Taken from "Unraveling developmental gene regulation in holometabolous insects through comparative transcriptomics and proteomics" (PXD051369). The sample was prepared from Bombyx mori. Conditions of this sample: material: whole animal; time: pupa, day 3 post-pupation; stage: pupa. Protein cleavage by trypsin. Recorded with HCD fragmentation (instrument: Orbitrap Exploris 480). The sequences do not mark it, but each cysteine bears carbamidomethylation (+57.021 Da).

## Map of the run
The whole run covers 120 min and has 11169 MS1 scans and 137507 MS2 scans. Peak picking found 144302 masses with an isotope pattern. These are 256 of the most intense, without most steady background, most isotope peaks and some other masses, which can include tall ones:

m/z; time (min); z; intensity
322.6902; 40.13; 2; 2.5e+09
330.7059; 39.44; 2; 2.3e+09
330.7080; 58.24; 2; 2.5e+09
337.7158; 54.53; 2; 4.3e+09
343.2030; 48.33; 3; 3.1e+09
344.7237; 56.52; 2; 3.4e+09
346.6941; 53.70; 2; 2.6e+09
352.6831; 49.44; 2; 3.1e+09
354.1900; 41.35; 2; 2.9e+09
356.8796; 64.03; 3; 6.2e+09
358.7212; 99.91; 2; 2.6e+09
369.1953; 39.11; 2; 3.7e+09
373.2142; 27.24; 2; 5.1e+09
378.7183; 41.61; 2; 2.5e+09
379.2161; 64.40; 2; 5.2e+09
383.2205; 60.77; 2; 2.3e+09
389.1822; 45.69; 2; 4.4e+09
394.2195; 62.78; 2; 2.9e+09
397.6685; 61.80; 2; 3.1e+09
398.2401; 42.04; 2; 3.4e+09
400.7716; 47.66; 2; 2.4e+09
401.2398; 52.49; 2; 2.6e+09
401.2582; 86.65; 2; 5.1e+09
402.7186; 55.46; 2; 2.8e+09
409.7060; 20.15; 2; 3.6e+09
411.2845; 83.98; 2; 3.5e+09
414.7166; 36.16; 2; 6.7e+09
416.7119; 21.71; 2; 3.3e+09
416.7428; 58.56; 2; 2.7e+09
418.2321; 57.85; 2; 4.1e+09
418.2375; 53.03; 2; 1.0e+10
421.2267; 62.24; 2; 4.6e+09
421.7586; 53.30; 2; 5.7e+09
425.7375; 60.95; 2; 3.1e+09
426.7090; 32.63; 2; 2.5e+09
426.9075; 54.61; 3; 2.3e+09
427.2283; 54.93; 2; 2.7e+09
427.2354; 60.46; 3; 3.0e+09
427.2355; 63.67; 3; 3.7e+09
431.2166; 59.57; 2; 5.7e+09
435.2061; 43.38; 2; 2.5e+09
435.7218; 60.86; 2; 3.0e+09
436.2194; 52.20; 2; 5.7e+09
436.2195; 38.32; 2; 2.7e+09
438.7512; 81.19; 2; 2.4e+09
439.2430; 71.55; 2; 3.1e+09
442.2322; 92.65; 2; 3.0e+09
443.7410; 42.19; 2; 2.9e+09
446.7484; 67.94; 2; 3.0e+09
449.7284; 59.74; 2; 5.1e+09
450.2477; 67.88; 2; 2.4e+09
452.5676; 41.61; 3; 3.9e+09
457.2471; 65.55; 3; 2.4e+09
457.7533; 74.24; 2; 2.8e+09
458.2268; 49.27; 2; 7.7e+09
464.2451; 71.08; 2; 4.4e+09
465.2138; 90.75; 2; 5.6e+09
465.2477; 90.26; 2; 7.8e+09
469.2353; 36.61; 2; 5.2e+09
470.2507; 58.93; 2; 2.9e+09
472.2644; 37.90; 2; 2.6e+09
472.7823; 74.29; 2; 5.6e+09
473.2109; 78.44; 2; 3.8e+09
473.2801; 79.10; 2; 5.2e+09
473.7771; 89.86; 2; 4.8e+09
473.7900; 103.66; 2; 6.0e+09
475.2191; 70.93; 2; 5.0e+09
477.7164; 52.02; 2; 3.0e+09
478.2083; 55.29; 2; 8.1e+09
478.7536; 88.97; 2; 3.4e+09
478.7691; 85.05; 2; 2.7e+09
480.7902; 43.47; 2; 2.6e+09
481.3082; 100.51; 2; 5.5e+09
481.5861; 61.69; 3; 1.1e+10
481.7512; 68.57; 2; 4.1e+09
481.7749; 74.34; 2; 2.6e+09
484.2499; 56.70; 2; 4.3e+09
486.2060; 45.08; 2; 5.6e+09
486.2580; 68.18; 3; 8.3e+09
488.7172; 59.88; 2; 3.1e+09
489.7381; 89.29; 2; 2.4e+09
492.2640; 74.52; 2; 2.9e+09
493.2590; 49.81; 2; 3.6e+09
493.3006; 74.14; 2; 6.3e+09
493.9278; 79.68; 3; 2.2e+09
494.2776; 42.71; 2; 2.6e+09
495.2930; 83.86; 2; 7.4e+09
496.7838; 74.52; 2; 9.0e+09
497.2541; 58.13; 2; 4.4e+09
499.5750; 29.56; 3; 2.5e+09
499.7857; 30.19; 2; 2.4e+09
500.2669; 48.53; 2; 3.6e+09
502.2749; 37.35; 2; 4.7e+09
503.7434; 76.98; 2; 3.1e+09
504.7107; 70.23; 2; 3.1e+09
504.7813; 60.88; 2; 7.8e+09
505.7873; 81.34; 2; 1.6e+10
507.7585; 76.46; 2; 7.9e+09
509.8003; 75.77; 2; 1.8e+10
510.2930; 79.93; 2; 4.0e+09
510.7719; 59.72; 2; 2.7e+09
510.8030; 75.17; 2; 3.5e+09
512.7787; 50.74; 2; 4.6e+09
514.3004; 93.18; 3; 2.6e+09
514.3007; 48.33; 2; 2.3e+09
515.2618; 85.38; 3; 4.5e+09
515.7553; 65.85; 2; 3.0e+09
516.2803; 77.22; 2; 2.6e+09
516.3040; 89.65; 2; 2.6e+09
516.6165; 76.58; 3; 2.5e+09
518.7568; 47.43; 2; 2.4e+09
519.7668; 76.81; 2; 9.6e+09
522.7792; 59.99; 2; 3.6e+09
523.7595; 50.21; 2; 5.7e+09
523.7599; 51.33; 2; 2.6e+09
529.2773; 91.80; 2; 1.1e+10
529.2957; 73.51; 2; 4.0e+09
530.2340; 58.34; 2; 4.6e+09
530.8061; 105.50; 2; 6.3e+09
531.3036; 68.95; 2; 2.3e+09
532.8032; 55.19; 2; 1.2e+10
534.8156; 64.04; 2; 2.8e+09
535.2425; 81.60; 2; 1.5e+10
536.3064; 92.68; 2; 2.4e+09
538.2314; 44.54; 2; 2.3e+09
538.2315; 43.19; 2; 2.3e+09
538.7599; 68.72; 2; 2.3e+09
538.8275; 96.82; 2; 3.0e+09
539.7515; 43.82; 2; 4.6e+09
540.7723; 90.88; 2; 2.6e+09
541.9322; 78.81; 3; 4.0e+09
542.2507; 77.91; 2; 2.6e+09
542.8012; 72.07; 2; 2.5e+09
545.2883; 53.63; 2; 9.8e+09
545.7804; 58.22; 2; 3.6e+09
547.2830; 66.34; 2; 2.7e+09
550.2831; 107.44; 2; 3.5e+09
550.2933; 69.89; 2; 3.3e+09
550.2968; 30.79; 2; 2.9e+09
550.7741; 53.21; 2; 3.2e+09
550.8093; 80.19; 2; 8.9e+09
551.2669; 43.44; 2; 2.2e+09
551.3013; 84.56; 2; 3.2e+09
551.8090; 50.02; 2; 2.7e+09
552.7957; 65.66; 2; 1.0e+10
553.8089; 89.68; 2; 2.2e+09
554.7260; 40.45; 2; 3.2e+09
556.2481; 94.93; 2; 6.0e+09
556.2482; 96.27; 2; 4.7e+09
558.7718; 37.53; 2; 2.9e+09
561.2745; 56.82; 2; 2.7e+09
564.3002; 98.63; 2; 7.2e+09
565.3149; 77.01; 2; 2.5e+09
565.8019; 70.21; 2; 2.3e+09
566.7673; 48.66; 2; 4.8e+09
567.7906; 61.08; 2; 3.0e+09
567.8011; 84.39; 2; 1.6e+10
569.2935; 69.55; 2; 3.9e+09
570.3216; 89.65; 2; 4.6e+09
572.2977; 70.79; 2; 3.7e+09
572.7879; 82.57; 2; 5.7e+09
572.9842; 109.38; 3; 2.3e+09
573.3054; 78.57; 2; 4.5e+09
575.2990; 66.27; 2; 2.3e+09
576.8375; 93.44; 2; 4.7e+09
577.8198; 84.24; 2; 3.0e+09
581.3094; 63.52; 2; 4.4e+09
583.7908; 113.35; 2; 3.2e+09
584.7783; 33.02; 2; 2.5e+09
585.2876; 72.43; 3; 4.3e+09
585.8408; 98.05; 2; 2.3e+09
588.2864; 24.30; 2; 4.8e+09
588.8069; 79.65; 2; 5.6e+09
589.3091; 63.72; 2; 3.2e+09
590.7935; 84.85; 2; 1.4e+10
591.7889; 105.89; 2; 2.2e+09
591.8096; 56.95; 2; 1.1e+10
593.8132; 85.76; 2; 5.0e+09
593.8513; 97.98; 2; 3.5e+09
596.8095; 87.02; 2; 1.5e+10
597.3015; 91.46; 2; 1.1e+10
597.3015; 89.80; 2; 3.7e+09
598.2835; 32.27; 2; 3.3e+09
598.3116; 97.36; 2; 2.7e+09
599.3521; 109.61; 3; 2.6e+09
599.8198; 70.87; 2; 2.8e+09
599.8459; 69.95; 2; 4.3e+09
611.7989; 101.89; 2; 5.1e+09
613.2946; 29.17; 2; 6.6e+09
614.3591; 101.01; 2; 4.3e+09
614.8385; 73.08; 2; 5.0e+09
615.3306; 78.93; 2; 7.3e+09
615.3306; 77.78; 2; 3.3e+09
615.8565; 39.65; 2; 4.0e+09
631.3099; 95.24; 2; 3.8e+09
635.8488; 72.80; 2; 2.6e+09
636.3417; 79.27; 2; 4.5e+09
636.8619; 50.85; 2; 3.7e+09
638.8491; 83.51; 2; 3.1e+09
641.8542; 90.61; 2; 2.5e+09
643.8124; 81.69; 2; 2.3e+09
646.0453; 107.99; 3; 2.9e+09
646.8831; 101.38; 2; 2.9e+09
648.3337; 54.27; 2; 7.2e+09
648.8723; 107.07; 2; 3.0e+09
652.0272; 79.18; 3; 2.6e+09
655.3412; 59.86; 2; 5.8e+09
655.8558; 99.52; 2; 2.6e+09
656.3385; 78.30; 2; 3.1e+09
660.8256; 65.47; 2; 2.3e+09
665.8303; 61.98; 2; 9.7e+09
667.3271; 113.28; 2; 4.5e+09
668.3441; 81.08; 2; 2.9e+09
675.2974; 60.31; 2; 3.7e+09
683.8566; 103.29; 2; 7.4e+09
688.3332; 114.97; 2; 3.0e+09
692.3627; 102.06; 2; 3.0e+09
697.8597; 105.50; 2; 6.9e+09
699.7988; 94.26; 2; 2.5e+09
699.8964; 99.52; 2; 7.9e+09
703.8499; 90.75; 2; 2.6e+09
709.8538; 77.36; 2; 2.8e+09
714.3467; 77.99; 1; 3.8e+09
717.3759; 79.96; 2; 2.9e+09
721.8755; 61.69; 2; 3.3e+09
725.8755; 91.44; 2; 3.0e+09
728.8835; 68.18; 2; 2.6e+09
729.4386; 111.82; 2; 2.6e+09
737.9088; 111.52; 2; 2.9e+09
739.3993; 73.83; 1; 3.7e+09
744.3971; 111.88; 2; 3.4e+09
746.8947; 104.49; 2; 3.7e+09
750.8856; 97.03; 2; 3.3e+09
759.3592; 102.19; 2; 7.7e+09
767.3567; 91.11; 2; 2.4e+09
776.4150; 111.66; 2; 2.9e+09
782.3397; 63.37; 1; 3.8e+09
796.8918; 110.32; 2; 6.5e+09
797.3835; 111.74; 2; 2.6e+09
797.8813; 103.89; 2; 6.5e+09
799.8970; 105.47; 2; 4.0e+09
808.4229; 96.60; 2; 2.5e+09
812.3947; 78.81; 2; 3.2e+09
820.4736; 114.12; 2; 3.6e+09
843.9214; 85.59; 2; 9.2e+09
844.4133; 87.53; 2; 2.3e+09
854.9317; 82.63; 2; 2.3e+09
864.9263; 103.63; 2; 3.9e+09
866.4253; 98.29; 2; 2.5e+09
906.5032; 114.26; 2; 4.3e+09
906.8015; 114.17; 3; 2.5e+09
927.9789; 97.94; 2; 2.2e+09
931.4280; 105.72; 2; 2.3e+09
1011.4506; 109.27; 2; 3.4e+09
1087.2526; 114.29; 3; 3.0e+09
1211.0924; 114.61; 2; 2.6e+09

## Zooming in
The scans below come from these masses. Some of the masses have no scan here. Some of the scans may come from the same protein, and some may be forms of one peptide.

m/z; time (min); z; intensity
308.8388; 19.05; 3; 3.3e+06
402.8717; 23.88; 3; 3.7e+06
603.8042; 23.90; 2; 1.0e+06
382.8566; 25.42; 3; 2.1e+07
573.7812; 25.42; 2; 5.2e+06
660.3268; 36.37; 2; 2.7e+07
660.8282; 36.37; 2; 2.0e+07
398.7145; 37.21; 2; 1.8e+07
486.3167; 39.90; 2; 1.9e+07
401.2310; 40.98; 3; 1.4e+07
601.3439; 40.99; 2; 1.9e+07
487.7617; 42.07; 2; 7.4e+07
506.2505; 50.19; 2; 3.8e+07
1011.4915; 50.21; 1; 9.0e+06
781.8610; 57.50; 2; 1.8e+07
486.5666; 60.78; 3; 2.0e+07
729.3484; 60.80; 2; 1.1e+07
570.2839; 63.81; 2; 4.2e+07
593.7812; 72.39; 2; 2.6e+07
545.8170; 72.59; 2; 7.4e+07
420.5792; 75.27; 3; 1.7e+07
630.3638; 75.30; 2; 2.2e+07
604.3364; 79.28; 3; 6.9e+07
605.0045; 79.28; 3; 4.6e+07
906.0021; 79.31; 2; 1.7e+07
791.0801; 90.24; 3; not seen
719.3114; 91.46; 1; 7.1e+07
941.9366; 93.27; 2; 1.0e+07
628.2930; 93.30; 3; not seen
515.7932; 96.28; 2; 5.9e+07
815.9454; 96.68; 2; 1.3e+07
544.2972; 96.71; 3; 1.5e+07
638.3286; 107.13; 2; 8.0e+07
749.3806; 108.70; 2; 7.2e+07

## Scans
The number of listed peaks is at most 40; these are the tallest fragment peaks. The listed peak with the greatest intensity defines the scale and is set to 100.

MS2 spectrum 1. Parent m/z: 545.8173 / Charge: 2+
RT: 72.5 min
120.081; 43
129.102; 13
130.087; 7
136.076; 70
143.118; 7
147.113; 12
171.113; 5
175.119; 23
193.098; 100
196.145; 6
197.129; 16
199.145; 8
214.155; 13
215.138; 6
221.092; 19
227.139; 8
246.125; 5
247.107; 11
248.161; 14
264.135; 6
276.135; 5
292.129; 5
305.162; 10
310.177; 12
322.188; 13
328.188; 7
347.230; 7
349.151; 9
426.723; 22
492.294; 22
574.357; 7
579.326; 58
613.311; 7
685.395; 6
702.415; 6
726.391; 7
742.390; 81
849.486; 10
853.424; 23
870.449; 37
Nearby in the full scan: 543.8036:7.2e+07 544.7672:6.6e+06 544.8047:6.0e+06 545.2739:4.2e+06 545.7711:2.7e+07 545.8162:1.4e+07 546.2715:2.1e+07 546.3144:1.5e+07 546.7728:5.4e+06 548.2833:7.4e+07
Candidate: QLFQNIVTK, probability 99%
Ions assigned:
120.08 → imm F
248.16 → y2
214.16 → a2
129.10 → y1-H2O
147.11 → y1
849.49 → y7
726.39 → b6-H2O
130.09 → y1-NH3
613.31 → b5-H2O
574.36 → y5
347.23 → y3
702.42 → y6
685.40 → y6-NH3
Likely co-fragmented peptide: GYQYSGLFR/2 at m/z 545.77, with y1 175.12, b2 221.09, y2 322.19, b3 349.15, y4 492.29, y5 579.33, y6 742.39, y7 870.45

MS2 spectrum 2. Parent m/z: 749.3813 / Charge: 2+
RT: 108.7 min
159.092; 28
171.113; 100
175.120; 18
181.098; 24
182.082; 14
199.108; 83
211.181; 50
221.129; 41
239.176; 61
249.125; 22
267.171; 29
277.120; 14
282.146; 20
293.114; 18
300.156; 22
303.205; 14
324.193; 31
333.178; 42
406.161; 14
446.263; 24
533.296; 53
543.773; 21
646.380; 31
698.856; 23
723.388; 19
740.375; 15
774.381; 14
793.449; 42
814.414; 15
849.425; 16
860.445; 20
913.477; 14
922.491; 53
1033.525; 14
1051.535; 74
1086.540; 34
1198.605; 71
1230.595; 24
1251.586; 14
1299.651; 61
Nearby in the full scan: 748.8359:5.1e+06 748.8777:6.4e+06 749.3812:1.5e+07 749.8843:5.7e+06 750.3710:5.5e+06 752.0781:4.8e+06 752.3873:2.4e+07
Candidate: TPTFEEFLSLGEK, probability 99%
Ions assigned:
171.11 → a2
199.11 → b2
1051.54 → y9
1198.61 → y10
1299.65 → y11
533.30 → y5
922.49 → y8
793.45 → y7
333.18 → y3
221.13 → int TF-CO
646.38 → y6
446.26 → y4
181.10 → b2-H2O
698.86 → y12++
249.13 → int TF
300.16 → b3
282.15 → b3-H2O
740.38 → parent-H2O++
277.12 → int FE
1033.53 → y9-H2O
406.16 → int FEE

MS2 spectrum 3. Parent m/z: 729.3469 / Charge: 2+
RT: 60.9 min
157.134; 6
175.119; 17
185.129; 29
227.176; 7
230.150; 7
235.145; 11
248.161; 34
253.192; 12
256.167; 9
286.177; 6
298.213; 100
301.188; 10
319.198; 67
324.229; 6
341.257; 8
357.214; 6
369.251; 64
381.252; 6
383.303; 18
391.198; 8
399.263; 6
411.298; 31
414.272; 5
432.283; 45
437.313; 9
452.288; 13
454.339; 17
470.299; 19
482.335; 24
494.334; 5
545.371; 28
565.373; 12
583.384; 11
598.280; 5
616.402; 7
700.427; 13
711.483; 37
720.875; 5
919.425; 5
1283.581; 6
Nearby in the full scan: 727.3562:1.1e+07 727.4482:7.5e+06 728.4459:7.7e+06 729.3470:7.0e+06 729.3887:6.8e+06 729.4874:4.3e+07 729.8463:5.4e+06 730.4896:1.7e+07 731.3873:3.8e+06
Candidate: YVQMFEDVRDR, probability 90%
Ions assigned:
175.12 → y1
235.15 → a2
391.20 → b3
1283.58 → b10
598.28 → y9++
919.43 → y7-NH3

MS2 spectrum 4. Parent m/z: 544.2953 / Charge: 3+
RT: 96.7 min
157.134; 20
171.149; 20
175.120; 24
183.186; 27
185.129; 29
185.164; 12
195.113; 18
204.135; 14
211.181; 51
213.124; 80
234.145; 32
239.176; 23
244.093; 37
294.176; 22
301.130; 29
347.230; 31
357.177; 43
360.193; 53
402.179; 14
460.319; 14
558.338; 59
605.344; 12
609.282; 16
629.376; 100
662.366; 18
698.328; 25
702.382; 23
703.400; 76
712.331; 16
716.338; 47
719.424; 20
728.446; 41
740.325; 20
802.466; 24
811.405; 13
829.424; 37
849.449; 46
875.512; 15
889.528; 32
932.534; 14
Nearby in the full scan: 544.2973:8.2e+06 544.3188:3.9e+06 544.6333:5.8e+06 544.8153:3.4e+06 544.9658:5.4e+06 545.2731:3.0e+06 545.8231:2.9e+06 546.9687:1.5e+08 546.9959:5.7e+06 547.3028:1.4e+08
Candidate: YHTLSNLVNEIISK, probability 90%
Ions assigned:
703.40 → y6
716.34 → b6
357.18 → int NEI
829.42 → b7
234.15 → y2
347.23 → y3
301.13 → b2
698.33 → b6-H2O
802.47 → y7
402.18 → b3
460.32 → y4
811.41 → b7-H2O

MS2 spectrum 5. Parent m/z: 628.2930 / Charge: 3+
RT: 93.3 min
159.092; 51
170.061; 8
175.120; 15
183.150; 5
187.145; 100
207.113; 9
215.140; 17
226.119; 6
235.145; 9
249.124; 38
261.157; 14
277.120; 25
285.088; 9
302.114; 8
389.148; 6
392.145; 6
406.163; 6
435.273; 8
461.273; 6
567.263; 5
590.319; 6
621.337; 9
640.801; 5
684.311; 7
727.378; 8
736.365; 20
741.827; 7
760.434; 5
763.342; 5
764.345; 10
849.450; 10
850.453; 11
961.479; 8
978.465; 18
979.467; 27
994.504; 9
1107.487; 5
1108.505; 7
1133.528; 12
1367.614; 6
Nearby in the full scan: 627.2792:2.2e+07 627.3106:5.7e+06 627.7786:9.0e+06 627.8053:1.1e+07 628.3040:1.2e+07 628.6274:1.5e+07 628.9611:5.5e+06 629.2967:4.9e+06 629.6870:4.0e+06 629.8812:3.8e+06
Candidate: TLWDSFGDSFHETVNK, probability 99%
Ions assigned:
187.15 → a2
159.09 → imm W
215.14 → b2
261.16 → y2
1133.53 → y10
961.48 → y8
302.11 → int WD
727.38 → y6
684.31 → y12++
741.83 → y13++
389.15 → int WDS
590.32 → y5
1367.61 → y12
461.27 → y4
640.80 → y11++
567.26 → y10++

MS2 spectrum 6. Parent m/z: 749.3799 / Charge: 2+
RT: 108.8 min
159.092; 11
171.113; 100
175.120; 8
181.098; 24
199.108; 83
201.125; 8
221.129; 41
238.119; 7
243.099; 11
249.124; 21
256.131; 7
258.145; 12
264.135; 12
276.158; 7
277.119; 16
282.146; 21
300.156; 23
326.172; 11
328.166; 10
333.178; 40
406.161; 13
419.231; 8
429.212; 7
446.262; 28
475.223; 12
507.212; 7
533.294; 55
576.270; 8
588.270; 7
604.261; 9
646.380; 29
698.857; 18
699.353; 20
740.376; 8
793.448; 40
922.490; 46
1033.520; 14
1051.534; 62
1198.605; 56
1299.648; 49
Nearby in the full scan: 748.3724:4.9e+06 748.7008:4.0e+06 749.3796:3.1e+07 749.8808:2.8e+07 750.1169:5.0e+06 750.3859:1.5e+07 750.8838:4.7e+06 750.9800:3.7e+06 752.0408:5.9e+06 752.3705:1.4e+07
Same precursor as scan 2 and at about the same time. The peaks in common include scan 2's y5, y6, y7, y8, y9, y10, y11 and y12++.
Candidate: TPTFEEFLSLGEK, probability 99%
Ions assigned:
171.11 → a2
199.11 → b2
1051.53 → y9
1198.61 → y10
533.29 → y5
1299.65 → y11
922.49 → y8
221.13 → int TF-CO
793.45 → y7
333.18 → y3
646.38 → y6
446.26 → y4
181.10 → b2-H2O
300.16 → b3
249.12 → int TF
282.15 → b3-H2O
699.35 → y12++ M+1
698.86 → y12++
277.12 → int FE
1033.52 → y9-H2O
406.16 → int FEE
475.22 → int PTFE
258.15 → y2-H2O
604.26 → int PTFEE
576.27 → b5
201.13 → int LS
740.38 → parent-H2O++
276.16 → y2
429.21 → b4-H2O
507.21 → int TFEE

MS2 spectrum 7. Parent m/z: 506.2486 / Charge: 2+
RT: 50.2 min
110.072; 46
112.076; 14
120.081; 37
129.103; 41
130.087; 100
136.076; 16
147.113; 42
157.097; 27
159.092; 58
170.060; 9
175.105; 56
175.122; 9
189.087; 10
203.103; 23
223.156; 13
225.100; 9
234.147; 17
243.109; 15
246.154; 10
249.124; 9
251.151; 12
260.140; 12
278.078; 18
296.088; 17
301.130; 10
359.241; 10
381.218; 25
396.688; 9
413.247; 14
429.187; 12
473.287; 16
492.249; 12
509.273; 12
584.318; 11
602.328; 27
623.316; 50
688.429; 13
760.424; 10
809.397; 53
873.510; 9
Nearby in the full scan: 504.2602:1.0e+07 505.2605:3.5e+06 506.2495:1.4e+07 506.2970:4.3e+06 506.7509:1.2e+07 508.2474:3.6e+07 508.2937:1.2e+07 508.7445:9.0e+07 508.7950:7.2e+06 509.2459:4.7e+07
Candidate: TTWNQFSK, probability 99%
Ions assigned:
130.09 → y1-NH3
159.09 → imm W
809.40 → y6
623.32 → y5
147.11 → y1
129.10 → y1-H2O
120.08 → imm F
381.22 → y3
203.10 → b2
234.15 → y2
243.11 → int NQ
509.27 → y4
492.25 → y4-NH3
429.19 → int WNQ
301.13 → int WN
396.69 → y6-NH3++

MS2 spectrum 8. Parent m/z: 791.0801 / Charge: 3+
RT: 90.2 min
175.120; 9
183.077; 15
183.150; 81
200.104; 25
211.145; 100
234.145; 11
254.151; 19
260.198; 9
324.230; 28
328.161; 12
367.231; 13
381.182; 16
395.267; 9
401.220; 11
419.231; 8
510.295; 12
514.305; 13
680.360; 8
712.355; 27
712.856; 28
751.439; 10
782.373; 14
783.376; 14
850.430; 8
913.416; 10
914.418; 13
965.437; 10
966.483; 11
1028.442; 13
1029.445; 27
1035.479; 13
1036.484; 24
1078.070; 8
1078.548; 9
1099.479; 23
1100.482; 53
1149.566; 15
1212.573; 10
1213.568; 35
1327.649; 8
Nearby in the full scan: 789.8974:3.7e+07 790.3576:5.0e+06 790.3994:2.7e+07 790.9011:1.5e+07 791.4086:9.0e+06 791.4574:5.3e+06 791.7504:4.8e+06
Candidate: AQQLVDQTHDASLNVYLQSIK, probability 60%
Ions assigned:
200.10 → b2
183.08 → b2-NH3
328.16 → b3
751.44 → y6
260.20 → y2
1078.07 → y19-NH3++
850.43 → y15-NH3++
Likely co-fragmented peptide: GVPLIADMSSNIM[+15.9949]SK/2 at m/z 789.90, with y2 234.15, b3 254.15, y3 381.18, y7 782.37, y8 913.42, y9 1028.44, y10 1099.48

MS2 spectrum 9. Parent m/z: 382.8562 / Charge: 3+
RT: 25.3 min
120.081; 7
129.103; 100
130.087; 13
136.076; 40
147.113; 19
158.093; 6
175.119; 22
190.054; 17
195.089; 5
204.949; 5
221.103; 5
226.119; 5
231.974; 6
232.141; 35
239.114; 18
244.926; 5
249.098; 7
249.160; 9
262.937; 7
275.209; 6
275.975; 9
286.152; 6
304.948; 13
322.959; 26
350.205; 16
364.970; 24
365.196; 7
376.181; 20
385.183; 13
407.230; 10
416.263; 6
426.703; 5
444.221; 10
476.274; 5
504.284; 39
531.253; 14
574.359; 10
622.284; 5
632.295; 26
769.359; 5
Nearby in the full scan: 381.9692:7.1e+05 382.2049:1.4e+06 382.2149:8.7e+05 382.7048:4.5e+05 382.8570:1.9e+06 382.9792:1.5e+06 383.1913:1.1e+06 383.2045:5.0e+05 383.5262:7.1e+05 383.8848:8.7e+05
Candidate: LYTHTSPDGR, probability 99%
Ions assigned:
136.08 → imm Y
232.14 → y2
632.30 → y6
175.12 → y1
376.18 → y7-H2O++
350.21 → a3
531.25 → y5
385.18 → y7++
444.22 → y4
249.16 → a2
158.09 → y1-NH3
426.70 → y8-H2O++
769.36 → y7

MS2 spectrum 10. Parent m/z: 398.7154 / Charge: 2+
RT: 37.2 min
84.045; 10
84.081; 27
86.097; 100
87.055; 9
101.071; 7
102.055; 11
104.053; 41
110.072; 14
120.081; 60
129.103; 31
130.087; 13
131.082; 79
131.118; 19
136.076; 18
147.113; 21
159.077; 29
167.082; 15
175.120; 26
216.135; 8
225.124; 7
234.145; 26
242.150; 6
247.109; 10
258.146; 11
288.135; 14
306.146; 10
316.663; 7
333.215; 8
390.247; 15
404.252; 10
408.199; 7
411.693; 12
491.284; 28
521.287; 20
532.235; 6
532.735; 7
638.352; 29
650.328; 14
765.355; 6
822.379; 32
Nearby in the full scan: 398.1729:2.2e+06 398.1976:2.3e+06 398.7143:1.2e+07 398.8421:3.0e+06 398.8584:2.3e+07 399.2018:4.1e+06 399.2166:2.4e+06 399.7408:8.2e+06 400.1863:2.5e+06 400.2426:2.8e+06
Candidate: SAFSAVSK, probability 99%
Ions assigned:
131.08 → a2
120.08 → imm F
129.10 → y1-H2O
159.08 → b2
638.35 → y6
491.28 → y5
84.08 → imm K-NH3
234.15 → y2
147.11 → y1
288.14 → b3-H2O
130.09 → y1-NH3
258.15 → int SAV
404.25 → y4
306.15 → b3
333.22 → y3
216.14 → y2-H2O
Likely co-fragmented peptide: LQMGDEMSKR/3 at m/z 398.86, with y1 175.12, b2 242.15, y3 390.25, y4 521.29, y5 650.33, y6 765.36, y7 822.38

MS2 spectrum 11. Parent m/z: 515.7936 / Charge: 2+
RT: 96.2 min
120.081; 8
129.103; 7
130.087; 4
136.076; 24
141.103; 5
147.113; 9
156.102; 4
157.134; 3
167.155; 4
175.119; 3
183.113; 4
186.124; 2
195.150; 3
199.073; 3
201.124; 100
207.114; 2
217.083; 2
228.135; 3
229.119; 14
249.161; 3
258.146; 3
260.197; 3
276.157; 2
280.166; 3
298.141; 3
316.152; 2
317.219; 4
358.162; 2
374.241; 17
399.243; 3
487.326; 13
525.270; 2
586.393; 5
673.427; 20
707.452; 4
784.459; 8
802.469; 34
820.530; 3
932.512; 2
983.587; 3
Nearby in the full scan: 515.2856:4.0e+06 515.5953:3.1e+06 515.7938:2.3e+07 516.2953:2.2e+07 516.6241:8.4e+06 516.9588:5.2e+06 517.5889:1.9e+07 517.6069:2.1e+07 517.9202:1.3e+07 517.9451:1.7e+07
Candidate: DIESVLGGLK, probability 99%
Ions assigned:
201.12 → a2
802.47 → y8
673.43 → y7
374.24 → y4
229.12 → b2
487.33 → y5
147.11 → y1
784.46 → y8-H2O
129.10 → y1-H2O
586.39 → y6
130.09 → y1-NH3
317.22 → y3
199.07 → int ES-H2O
260.20 → y2
228.14 → int LGG
298.14 → int ESV-H2O
358.16 → b3
217.08 → int ES
316.15 → int ESV

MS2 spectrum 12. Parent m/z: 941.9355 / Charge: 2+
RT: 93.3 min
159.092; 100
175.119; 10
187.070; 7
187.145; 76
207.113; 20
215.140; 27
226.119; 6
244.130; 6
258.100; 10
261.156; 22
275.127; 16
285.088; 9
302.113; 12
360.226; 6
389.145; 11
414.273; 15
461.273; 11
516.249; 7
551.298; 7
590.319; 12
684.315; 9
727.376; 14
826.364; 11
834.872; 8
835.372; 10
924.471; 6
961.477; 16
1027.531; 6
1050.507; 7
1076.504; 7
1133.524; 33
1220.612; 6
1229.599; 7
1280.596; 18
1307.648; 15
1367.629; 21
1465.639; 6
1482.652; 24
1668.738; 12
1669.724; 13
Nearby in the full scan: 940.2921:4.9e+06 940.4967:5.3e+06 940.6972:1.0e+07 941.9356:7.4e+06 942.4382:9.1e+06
The same neutral mass as scan 5, in a different charge state and at about the same time. The peaks in common include that scan's y2, y4, y5, y6, y8, y10, y12 and y12++.
Candidate: TLWDSFGDSFHETVNK, probability 99%
Ions assigned:
159.09 → imm W
187.15 → a2
1133.52 → y10
215.14 → b2
1482.65 → y13
261.16 → y2
1367.63 → y12
1280.60 → y11
961.48 → y8
727.38 → y6
302.11 → int WD
1668.74 → y14
590.32 → y5
389.15 → int WDS
826.36 → y14-NH3++
461.27 → y4
835.37 → y14++ M+1
684.32 → y12++
834.87 → y14++
1076.50 → y9
516.25 → b4
1465.64 → y13-NH3
244.13 → y2-NH3
360.23 → y3

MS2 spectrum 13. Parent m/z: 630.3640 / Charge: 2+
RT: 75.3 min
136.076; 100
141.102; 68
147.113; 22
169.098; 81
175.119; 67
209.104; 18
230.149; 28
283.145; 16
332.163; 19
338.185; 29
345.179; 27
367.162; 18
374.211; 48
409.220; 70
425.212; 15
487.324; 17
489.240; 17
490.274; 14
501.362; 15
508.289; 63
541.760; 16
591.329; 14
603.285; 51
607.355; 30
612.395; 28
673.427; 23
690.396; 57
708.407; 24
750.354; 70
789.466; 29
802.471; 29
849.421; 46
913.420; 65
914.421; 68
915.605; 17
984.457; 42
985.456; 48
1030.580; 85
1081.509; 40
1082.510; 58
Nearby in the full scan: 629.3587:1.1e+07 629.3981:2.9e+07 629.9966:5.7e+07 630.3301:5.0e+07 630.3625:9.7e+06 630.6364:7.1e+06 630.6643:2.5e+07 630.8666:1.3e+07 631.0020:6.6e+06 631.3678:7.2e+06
Against scan 11, this peptide measures about 229.14 Da heavier. The peaks in common include that scan's y1, y5, y7 and y8.
Candidate: TKDIESVLGGLK, probability 90%
Ions assigned:
1030.58 → y10
802.47 → y8
230.15 → b2
345.18 → b3
673.43 → y7
147.11 → y1
487.32 → y5

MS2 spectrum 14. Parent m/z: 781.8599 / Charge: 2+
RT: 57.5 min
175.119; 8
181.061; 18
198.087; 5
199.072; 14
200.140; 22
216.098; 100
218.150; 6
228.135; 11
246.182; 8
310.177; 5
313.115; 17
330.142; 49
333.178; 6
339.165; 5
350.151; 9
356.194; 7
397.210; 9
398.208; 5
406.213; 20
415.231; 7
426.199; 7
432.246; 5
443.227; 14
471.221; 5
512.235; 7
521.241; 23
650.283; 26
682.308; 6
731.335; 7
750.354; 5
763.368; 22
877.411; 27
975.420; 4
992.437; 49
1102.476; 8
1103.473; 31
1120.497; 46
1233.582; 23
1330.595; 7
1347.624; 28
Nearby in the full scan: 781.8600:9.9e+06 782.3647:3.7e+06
Candidate: SQNLQDNLEDCVK, probability 99%
Ions assigned:
216.10 → b2
330.14 → b3
992.44 → y8
1120.50 → y9
1103.47 → y9-NH3
1347.62 → y11
877.41 → y7
650.28 → y5
521.24 → y4
1233.58 → y10
763.37 → y6
200.14 → int NL-CO
406.21 → y3
313.12 → b3-NH3
443.23 → b4
199.07 → b2-NH3
228.14 → int NL
246.18 → y2
426.20 → b4-NH3
415.23 → a4
1330.60 → y11-NH3
356.19 → int QNL
471.22 → int NLQD
198.09 → b2-H2O
975.42 → y8-NH3

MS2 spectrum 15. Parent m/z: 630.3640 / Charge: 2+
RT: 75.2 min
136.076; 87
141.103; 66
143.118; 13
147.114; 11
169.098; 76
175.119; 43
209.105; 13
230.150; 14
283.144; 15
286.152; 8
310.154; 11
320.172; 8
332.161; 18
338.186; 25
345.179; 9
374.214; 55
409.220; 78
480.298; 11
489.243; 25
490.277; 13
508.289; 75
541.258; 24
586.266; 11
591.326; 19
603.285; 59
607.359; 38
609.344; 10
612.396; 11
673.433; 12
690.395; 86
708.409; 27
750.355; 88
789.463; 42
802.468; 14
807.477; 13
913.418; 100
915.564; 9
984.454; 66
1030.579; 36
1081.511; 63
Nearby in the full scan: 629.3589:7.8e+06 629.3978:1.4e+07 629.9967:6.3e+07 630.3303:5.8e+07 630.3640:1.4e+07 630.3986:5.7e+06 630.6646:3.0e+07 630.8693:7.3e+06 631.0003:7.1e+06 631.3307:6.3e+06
The same precursor as scan 13 and at about the same time. Shared peaks include that scan's b2, b3, y1, y7, y8 and y10.
Candidate: TKDIESVLGGLK, probability 90%
Ions assigned:
1030.58 → y10
230.15 → b2
802.47 → y8
673.43 → y7
147.11 → y1
915.56 → y9
345.18 → b3

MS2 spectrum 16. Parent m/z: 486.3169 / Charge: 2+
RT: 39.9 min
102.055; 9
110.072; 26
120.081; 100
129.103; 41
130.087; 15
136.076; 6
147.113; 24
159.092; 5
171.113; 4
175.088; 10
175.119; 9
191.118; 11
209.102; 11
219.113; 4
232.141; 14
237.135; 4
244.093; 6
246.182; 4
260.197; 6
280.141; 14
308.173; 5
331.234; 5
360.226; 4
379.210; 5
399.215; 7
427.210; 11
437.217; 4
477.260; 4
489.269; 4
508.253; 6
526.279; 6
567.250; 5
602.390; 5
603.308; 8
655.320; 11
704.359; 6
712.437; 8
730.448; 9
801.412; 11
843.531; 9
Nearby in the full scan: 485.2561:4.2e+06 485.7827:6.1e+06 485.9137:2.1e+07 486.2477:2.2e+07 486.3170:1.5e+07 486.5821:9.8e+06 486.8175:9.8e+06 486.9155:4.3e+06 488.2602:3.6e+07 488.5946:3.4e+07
Candidate: KLQTAVALK, probability 99%
Ions assigned:
129.10 → y1-H2O
147.11 → y1
130.09 → y1-NH3
730.45 → y7
843.53 → y8
712.44 → b7
260.20 → y2
602.39 → y6
331.23 → y3
Likely co-fragmented peptide: FAAHVEPTNENVK/3 at m/z 485.91, with b2 219.11, y2 246.18, y3 360.23, b4 427.21, y4 489.27, b5 526.28, y5 603.31, b6 655.32, y6 704.36, y7 801.41

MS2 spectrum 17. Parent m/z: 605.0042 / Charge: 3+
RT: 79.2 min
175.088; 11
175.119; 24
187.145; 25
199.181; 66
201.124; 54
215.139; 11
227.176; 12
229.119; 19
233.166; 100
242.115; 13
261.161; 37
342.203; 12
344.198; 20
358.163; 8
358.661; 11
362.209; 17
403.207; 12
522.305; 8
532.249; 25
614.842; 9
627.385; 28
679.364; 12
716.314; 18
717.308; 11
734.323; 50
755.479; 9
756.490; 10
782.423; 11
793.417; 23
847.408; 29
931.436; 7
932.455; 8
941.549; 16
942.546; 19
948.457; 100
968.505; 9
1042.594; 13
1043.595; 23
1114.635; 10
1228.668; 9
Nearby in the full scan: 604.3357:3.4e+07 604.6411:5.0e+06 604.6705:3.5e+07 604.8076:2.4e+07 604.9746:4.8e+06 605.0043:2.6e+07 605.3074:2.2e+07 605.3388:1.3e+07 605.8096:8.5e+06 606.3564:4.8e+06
Candidate: LIDIEN[+0.9840]ATGEKPEIIR isolated at M+1, probability 80%; else LIDIENATGEKPEIIR isolated at M+2, probability 10%
Deamidation and a 13C precursor both add about 1 Da.
Ions assigned for the leading candidate:
199.18 → a2
627.39 → y5
175.12 → y1
793.42 → y14++
1043.60 → y9 M+1
942.55 → y8 M+1
941.55 → y8
1042.59 → y9
679.36 → y12++
342.20 → b3
227.18 → b2
1228.67 → y11
614.84 → y11++
755.48 → y6
358.16 → int DIE

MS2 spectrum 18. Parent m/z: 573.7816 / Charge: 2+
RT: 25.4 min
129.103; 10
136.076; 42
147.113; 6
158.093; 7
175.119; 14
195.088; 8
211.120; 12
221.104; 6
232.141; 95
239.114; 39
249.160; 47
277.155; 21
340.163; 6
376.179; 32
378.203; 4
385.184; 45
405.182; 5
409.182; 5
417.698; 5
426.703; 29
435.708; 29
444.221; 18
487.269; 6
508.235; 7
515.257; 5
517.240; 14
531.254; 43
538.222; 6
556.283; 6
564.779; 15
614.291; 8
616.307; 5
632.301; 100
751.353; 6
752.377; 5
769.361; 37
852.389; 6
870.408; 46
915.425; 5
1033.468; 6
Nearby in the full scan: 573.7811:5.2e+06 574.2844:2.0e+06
The same neutral mass as scan 9, in a different charge state and at about the same time. The peaks in common include scan 9's y1, y2, y4, y5, y6, y7 and y7++.
Candidate: LYTHTSPDGR, probability 99%
Ions assigned:
632.30 → y6
232.14 → y2
249.16 → a2
870.41 → y8
385.18 → y7++
531.25 → y5
136.08 → imm Y
239.11 → int TH
769.36 → y7
376.18 → y7-H2O++
435.71 → y8++
426.70 → y8-H2O++
277.16 → b2
444.22 → y4
564.78 → parent-H2O++
175.12 → y1
517.24 → y9++
211.12 → int TH-CO
614.29 → y6-H2O
508.24 → y9-H2O++
158.09 → y1-NH3
487.27 → a4
221.10 → int TH-H2O
751.35 → y7-H2O
1033.47 → y9
340.16 → int THT
616.31 → b5
915.43 → b8
515.26 → b4
378.20 → b3

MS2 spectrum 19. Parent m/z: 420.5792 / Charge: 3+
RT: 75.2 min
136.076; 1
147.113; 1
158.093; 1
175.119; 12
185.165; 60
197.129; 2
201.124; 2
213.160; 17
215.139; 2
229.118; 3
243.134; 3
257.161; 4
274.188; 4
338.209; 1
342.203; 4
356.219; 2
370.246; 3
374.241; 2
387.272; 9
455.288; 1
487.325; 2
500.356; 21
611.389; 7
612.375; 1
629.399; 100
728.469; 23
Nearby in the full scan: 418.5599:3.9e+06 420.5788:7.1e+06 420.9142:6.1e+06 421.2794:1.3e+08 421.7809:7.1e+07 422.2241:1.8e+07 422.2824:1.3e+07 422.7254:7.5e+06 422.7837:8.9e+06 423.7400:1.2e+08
Against scan 11, the neutral mass is about 229.14 Da heavier. Shared peaks include that scan's y1, y4 and y5.
Candidate: TKDIESVLGGLK, probability 90%
Ions assigned:
374.24 → y4
487.33 → y5
147.11 → y1

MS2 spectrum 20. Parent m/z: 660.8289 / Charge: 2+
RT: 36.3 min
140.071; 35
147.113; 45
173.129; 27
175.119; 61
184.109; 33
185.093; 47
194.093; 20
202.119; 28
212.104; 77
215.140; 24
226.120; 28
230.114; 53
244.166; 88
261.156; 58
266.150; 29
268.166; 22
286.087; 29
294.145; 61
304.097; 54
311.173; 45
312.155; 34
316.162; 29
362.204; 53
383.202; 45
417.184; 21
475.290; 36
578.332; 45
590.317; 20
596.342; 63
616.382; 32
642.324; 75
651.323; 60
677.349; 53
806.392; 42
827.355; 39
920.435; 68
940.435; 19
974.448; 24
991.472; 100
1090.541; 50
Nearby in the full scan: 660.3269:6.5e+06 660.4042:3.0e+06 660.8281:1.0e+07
Candidate: QTVANESDLTNK isolated at M+1, probability 99%
Ions assigned:
991.47 → y9
212.10 → b2-H2O
920.44 → y8
651.32 → parent-H2O++
261.16 → y2
230.11 → b2
677.35 → y6
362.20 → y3
1090.54 → y10
147.11 → y1
311.17 → b3-H2O
806.39 → y7
827.36 → b8-H2O
475.29 → y4
312.16 → b3-NH3
202.12 → a2
215.14 → int LT
974.45 → y9-NH3
590.32 → y5
940.44 → b9-H2O

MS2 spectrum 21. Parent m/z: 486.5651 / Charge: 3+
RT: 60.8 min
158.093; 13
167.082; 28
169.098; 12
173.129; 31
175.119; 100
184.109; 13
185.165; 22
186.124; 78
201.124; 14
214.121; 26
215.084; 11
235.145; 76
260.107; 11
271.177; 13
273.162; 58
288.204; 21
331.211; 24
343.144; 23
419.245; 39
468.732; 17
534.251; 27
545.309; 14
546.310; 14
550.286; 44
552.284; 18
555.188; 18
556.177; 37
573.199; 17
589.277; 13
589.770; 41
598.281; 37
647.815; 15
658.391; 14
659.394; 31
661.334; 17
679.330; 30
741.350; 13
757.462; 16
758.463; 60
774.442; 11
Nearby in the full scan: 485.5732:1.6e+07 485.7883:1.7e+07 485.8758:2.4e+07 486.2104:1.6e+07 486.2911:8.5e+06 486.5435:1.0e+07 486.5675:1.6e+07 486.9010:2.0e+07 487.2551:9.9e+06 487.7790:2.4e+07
Candidate: YVQMFEDVRDR, probability 99%
Ions assigned:
175.12 → y1
235.15 → a2
273.16 → y4++
589.77 → y9-NH3++
598.28 → y9++
534.25 → y8++
468.73 → y7++
647.82 → y10++
589.28 → y9-H2O++
158.09 → y1-NH3

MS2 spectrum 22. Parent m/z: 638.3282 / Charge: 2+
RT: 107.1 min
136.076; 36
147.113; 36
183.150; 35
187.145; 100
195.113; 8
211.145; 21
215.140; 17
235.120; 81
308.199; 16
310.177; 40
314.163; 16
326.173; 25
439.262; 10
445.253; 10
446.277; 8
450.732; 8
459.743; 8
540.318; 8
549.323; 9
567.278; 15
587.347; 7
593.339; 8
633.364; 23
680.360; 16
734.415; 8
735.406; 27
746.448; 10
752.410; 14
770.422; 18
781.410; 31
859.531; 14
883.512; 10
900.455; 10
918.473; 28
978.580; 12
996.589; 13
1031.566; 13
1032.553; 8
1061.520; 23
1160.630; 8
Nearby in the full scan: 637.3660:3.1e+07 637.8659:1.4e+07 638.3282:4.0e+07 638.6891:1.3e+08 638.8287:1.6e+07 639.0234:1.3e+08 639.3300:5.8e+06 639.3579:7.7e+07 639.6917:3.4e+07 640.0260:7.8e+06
Candidate: TLDELEEWLK, probability 90%
Ions assigned:
187.15 → a2
147.11 → y1
1061.52 → y8
215.14 → b2
446.28 → y3
Likely co-fragmented peptide: HPPLPLDILHTLGAEYK/3 at m/z 638.69, with b2 235.12, y2 310.18, b4 445.25, y5 567.28, y6 680.36, b7 770.42, y7 781.41, y8 918.47, b9 996.59

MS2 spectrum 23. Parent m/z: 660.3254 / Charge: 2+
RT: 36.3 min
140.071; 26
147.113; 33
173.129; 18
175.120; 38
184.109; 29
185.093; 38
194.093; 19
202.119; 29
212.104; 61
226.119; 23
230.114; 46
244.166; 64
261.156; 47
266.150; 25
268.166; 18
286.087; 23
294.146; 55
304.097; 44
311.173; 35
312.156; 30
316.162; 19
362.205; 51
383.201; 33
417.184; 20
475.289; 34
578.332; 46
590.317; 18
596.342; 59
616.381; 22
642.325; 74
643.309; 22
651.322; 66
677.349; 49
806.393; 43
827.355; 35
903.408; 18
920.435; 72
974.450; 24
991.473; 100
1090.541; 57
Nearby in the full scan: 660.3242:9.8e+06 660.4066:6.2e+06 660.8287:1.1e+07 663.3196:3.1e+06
Candidate: QTVANESDLTNK, probability 99%
Ions assigned:
991.47 → y9
920.44 → y8
651.32 → parent-H2O++
212.10 → b2-H2O
1090.54 → y10
362.21 → y3
677.35 → y6
261.16 → y2
230.11 → b2
806.39 → y7
827.36 → b8-H2O
311.17 → b3-H2O
475.29 → y4
147.11 → y1
312.16 → b3-NH3
202.12 → a2
974.45 → y9-NH3
643.31 → b6
903.41 → y8-NH3
590.32 → y5

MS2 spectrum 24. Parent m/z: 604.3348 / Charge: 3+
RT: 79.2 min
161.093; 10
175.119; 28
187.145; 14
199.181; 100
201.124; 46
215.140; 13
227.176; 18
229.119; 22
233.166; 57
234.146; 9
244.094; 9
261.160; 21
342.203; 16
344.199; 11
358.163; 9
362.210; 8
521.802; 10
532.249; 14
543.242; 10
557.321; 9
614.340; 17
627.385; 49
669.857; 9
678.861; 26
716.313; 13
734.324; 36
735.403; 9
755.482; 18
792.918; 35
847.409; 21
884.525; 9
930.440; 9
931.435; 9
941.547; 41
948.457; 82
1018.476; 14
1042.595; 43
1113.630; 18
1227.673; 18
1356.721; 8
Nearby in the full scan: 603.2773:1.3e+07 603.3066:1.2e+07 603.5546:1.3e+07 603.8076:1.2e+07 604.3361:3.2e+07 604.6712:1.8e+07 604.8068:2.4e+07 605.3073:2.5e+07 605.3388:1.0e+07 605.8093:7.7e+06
Candidate: LIDIENATGEKPEIIR, probability 99%
Ions assigned:
199.18 → a2
627.39 → y5
201.12 → int ID-CO
1042.60 → y9
941.55 → y8
792.92 → y14++
175.12 → y1
678.86 → y12++
229.12 → int ID
755.48 → y6
227.18 → b2
1113.63 → y10
1227.67 → y11
614.34 → y11++
342.20 → b3
521.80 → y9++
735.40 → y13++
358.16 → int DIE
669.86 → y12-H2O++
884.53 → y7
244.09 → int EN
557.32 → y10++
1356.72 → y12

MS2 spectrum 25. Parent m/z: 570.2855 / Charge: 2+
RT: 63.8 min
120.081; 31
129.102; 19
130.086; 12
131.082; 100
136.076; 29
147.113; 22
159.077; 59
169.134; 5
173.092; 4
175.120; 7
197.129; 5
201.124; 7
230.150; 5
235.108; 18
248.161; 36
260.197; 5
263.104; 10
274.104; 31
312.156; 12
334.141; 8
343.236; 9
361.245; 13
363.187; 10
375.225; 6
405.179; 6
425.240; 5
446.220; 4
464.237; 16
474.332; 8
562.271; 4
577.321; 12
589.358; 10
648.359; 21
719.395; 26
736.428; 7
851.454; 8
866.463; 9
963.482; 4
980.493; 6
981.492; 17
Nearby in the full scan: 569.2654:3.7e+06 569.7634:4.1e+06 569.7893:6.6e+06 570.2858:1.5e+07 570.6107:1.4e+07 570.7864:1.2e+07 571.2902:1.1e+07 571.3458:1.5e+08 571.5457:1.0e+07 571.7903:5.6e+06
Candidate: SADFAALTDTK, probability 99%
Ions assigned:
131.08 → a2
159.08 → b2
248.16 → y2
120.08 → imm F
274.10 → b3
719.40 → y7
147.11 → y1
648.36 → y6
129.10 → y1-H2O
235.11 → int DF-CO
981.49 → y9
464.24 → y4
577.32 → y5
130.09 → y1-NH3
263.10 → int DF
363.19 → y3
866.46 → y8
334.14 → int ADF
405.18 → int ADFA
230.15 → y2-H2O
963.48 → y9-H2O

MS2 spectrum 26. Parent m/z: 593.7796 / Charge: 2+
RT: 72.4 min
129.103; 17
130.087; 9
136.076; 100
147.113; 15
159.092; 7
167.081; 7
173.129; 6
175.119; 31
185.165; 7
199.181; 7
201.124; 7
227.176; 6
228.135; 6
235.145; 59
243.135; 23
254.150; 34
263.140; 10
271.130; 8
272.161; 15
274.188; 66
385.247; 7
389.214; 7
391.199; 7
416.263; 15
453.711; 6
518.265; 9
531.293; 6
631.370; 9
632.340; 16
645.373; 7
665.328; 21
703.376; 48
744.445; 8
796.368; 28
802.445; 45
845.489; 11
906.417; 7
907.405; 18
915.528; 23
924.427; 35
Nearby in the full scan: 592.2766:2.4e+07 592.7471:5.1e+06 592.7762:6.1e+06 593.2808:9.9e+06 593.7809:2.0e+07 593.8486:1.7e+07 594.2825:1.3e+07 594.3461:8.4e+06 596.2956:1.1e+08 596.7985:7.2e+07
Candidate: YVQMFEDVR, probability 90%
Ions assigned:
136.08 → imm Y
274.19 → y2
235.15 → a2
924.43 → y7
175.12 → y1
796.37 → y6
665.33 → y5
907.41 → y7-NH3
263.14 → b2
389.21 → y3
906.42 → y7-H2O
391.20 → b3
453.71 → y7-H2O++
228.14 → int VQ

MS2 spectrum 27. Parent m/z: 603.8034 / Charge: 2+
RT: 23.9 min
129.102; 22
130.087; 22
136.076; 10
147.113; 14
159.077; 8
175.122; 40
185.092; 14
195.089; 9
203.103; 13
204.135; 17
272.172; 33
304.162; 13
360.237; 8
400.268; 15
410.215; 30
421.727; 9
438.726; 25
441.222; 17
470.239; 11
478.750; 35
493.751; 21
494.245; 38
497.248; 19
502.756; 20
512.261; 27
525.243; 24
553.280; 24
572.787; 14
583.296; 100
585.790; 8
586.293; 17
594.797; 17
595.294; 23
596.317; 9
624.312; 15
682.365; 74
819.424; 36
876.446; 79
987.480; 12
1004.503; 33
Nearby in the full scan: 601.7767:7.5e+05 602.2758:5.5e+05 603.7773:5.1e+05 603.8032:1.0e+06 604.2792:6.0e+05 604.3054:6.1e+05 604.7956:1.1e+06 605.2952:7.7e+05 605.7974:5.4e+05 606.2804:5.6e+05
Candidate: TTQGHVAAHER, probability 99%
Ions assigned:
583.30 → y5
876.45 → y8
682.37 → y6
175.12 → y1
494.25 → y4-H2O
819.42 → y7
1004.50 → y9
410.22 → y7++
512.26 → y4
438.73 → y8++
525.24 → b5
553.28 → y10++
595.29 → parent-NH3++
493.75 → y9-H2O++
502.76 → y9++
497.25 → a5
594.80 → parent-H2O++
441.22 → y3
624.31 → b6
185.09 → b2-H2O
304.16 → y2
203.10 → b2
987.48 → y9-NH3
596.32 → a6
195.09 → int GH

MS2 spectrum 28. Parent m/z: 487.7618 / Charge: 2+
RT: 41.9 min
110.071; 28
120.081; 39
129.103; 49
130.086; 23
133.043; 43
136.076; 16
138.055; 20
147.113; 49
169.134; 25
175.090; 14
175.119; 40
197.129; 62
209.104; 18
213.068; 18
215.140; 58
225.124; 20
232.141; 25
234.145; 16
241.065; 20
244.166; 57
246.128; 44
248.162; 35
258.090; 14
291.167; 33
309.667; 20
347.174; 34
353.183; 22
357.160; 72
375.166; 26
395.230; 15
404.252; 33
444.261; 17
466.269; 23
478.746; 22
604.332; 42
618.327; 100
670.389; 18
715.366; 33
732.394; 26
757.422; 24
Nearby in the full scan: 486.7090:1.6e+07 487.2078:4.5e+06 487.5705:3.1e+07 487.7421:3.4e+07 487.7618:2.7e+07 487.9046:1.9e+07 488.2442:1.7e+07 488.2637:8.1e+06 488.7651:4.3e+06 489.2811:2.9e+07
Candidate: ELQAELGSK, probability 99%
Ions assigned:
215.14 → a2
147.11 → y1
129.10 → y1-H2O
604.33 → y6
715.37 → y7-NH3
404.25 → y4
291.17 → y3
732.39 → y7
130.09 → y1-NH3
353.18 → b3-H2O
225.12 → b2-H2O
234.15 → y2

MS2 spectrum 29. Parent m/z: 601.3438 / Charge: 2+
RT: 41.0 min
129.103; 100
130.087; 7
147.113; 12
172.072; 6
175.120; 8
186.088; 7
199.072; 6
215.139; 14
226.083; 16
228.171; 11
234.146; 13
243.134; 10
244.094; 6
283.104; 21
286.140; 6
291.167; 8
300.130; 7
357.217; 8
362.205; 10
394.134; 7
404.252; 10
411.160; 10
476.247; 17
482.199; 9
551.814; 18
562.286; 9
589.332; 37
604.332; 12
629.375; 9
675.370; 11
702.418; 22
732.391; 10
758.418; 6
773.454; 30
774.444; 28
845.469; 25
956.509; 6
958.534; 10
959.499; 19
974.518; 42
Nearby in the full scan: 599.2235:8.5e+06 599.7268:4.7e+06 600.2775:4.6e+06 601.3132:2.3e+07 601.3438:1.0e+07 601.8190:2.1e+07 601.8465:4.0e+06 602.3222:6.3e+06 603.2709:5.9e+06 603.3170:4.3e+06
Relative to scan 28, this peptide measures about 227.16 Da heavier. The peaks in common include that scan's y1, y2, y3, y4, y6 and y7.
Candidate: VKELQAELGSK, probability 99%
Ions assigned:
129.10 → y1-H2O
974.52 → y9
845.47 → y8
551.81 → y10++
234.15 → y2
147.11 → y1
604.33 → y6
228.17 → b2
404.25 → y4
732.39 → y7
357.22 → b3
291.17 → y3
130.09 → y1-NH3
956.51 → y9-H2O

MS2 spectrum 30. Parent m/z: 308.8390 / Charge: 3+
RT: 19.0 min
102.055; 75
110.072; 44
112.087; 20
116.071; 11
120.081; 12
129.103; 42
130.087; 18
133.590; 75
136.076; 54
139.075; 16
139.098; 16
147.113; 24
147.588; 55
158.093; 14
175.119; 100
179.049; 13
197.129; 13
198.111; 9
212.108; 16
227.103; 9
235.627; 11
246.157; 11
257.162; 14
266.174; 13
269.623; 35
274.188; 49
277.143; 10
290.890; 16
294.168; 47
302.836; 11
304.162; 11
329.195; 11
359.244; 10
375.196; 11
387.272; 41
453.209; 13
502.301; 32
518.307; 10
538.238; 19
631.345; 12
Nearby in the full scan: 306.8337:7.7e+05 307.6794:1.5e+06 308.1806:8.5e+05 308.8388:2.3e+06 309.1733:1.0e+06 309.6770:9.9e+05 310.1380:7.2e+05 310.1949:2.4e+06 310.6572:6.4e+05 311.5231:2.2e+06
Candidate: RHEDLVR, probability 99%
Ions assigned:
175.12 → y1
102.06 → imm E
147.59 → b2++
274.19 → y2
294.17 → b2
110.07 → imm H
387.27 → y3
269.62 → b4++
502.30 → y4
112.09 → imm R-NH3
538.24 → b4
139.08 → b2-NH3++
212.11 → b3++
158.09 → y1-NH3
257.16 → y2-NH3
266.17 → a2
631.35 → y5
302.84 → parent-H2O+++
277.14 → b2-NH3

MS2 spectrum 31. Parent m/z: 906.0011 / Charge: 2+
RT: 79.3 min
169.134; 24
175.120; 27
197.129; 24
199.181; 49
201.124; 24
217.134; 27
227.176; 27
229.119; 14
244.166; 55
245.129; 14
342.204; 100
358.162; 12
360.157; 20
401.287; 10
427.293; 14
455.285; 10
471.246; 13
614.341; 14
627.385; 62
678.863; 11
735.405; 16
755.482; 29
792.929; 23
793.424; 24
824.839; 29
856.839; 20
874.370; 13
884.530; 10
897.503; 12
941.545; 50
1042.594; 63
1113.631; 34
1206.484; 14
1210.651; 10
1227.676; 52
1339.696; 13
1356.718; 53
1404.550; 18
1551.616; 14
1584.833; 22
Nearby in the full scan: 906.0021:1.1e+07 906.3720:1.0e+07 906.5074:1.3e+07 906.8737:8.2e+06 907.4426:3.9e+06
Same neutral mass as scan 24, in a different charge state and at about the same time. Shared peaks include scan 24's y8, y9, y10, y11, y11++, y12, y12++ and y13++.
Candidate: LIDIENATGEKPEIIR, probability 99%
Ions assigned:
342.20 → b3
1042.59 → y9
627.39 → y5
1356.72 → y12
1227.68 → y11
941.55 → y8
199.18 → a2
1113.63 → y10
755.48 → y6
175.12 → y1
227.18 → b2
201.12 → int ID-CO
1584.83 → y14
735.41 → y13++
427.29 → a4
229.12 → int ID
614.34 → y11++
1339.70 → y12-NH3
471.25 → int IDIE
358.16 → int DIE
678.86 → y12++
455.29 → b4
884.53 → y7
401.29 → y3
1210.65 → y11-NH3

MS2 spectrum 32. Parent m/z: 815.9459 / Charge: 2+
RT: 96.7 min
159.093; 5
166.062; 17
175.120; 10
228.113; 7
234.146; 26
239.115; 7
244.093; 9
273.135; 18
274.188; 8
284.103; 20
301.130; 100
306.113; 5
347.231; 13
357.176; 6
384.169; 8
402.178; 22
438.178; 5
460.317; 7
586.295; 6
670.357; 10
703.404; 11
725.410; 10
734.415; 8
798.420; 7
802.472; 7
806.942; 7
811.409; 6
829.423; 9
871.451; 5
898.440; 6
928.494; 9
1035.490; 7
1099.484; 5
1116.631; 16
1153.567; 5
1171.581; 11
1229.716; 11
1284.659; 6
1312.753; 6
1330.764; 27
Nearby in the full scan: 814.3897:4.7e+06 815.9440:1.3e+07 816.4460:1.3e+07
Same neutral mass as scan 4, in a different charge state and at about the same time. Shared peaks include that scan's b2, b3, b7, y2, y3, y4, y6 and y7.
Candidate: YHTLSNLVNEIISK, probability 99%
Ions assigned:
301.13 → b2
1330.76 → y12
234.15 → y2
402.18 → b3
273.14 → a2
1116.63 → y10
347.23 → y3
1171.58 → b10
1229.72 → y11
703.40 → y6
725.41 → y13-H2O++
829.42 → b7
244.09 → int NE
928.49 → b8
384.17 → b3-H2O
734.42 → y13++
802.47 → y7
239.12 → int HT
806.94 → parent-H2O++
460.32 → y4
811.41 → b7-H2O
357.18 → int NEI
1284.66 → b11
1312.75 → y12-H2O
586.30 → b10++
1153.57 → b10-H2O

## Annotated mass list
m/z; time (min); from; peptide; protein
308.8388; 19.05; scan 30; RHEDLVR; Nesprin-1 (A0A8R2LZD3)
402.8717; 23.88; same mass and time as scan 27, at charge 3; TTQGHVAAHER; Nesprin-1 (A0A8R2LZD3)
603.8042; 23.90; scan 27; TTQGHVAAHER; Nesprin-1 (A0A8R2LZD3)
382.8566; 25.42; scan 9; LYTHTSPDGR; Nesprin-1 (A0A8R2LZD3)
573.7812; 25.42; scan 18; LYTHTSPDGR; Nesprin-1 (A0A8R2LZD3)
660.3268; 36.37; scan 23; QTVANESDLTNK; Nesprin-1 (A0A8R2LZD3)
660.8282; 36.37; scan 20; QTVANESDLTNK isolated at M+1; Nesprin-1 (A0A8R2LZD3)
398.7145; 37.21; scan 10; SAFSAVSK; Nesprin-1 (A0A8R2LZD3)
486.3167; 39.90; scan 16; KLQTAVALK; Nesprin-1 (A0A8R2LZD3)
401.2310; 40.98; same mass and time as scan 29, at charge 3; VKELQAELGSK; Nesprin-1 (A0A8R2LZD3)
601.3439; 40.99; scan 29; VKELQAELGSK; Nesprin-1 (A0A8R2LZD3)
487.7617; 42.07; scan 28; ELQAELGSK; Nesprin-1 (A0A8R2LZD3)
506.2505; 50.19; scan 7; TTWNQFSK; Nesprin-1 (A0A8R2LZD3)
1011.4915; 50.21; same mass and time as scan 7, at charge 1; TTWNQFSK; Nesprin-1 (A0A8R2LZD3)
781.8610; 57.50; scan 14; SQNLQDNLEDCVK; Nesprin-1 (A0A8R2LZD3)
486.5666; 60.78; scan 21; YVQMFEDVRDR; Nesprin-1 (A0A8R2LZD3)
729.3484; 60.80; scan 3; YVQMFEDVRDR; Nesprin-1 (A0A8R2LZD3)
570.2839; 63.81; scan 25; SADFAALTDTK; Nesprin-1 (A0A8R2LZD3)
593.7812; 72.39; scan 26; YVQMFEDVR; Nesprin-1 (A0A8R2LZD3)
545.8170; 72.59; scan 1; QLFQNIVTK; Nesprin-1 (A0A8R2LZD3)
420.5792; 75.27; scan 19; TKDIESVLGGLK; Nesprin-1 (A0A8R2LZD3)
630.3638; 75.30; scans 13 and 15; TKDIESVLGGLK; Nesprin-1 (A0A8R2LZD3)
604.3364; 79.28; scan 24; LIDIENATGEKPEIIR; Nesprin-1 (A0A8R2LZD3)
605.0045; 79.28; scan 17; LIDIEN[+0.9840]ATGEKPEIIR isolated at M+1 (uncertain); Nesprin-1 (A0A8R2LZD3)
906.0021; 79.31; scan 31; LIDIENATGEKPEIIR; Nesprin-1 (A0A8R2LZD3)
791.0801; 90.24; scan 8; AQQLVDQTHDASLNVYLQSIK (uncertain); Nesprin-1 (A0A8R2LZD3), if the peptide is right
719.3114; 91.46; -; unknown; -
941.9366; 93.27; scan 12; TLWDSFGDSFHETVNK; Nesprin-1 (A0A8R2LZD3)
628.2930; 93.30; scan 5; TLWDSFGDSFHETVNK; Nesprin-1 (A0A8R2LZD3)
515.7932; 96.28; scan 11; DIESVLGGLK; Nesprin-1 (A0A8R2LZD3)
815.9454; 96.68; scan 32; YHTLSNLVNEIISK; Nesprin-1 (A0A8R2LZD3)
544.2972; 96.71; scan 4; YHTLSNLVNEIISK; Nesprin-1 (A0A8R2LZD3)
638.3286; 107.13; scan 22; TLDELEEWLK; Nesprin-1 (A0A8R2LZD3)
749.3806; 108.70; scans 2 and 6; TPTFEEFLSLGEK; Nesprin-1 (A0A8R2LZD3)

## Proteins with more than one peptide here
- Scans 1, 2, 3, 4, 5, 6, 7, 9, 10, 11, 12, 13, 14, 15, 16, 17, 18, 19, 20, 21, 22, 23, 24, 25, 26, 27, 28, 29, 30, 31 and 32: 21 peptides of Nesprin-1 (A0A8R2LZD3). These scans cover residues 2963-2984, 3020-3031, 3058-3065, 3087-3096, 3121-3154, 3162-3175, 3235-3257, 3269-3284, 3375-3403, 3419-3443 and 3458-3465 of its 16957 residues. Scan 8 may belong here too.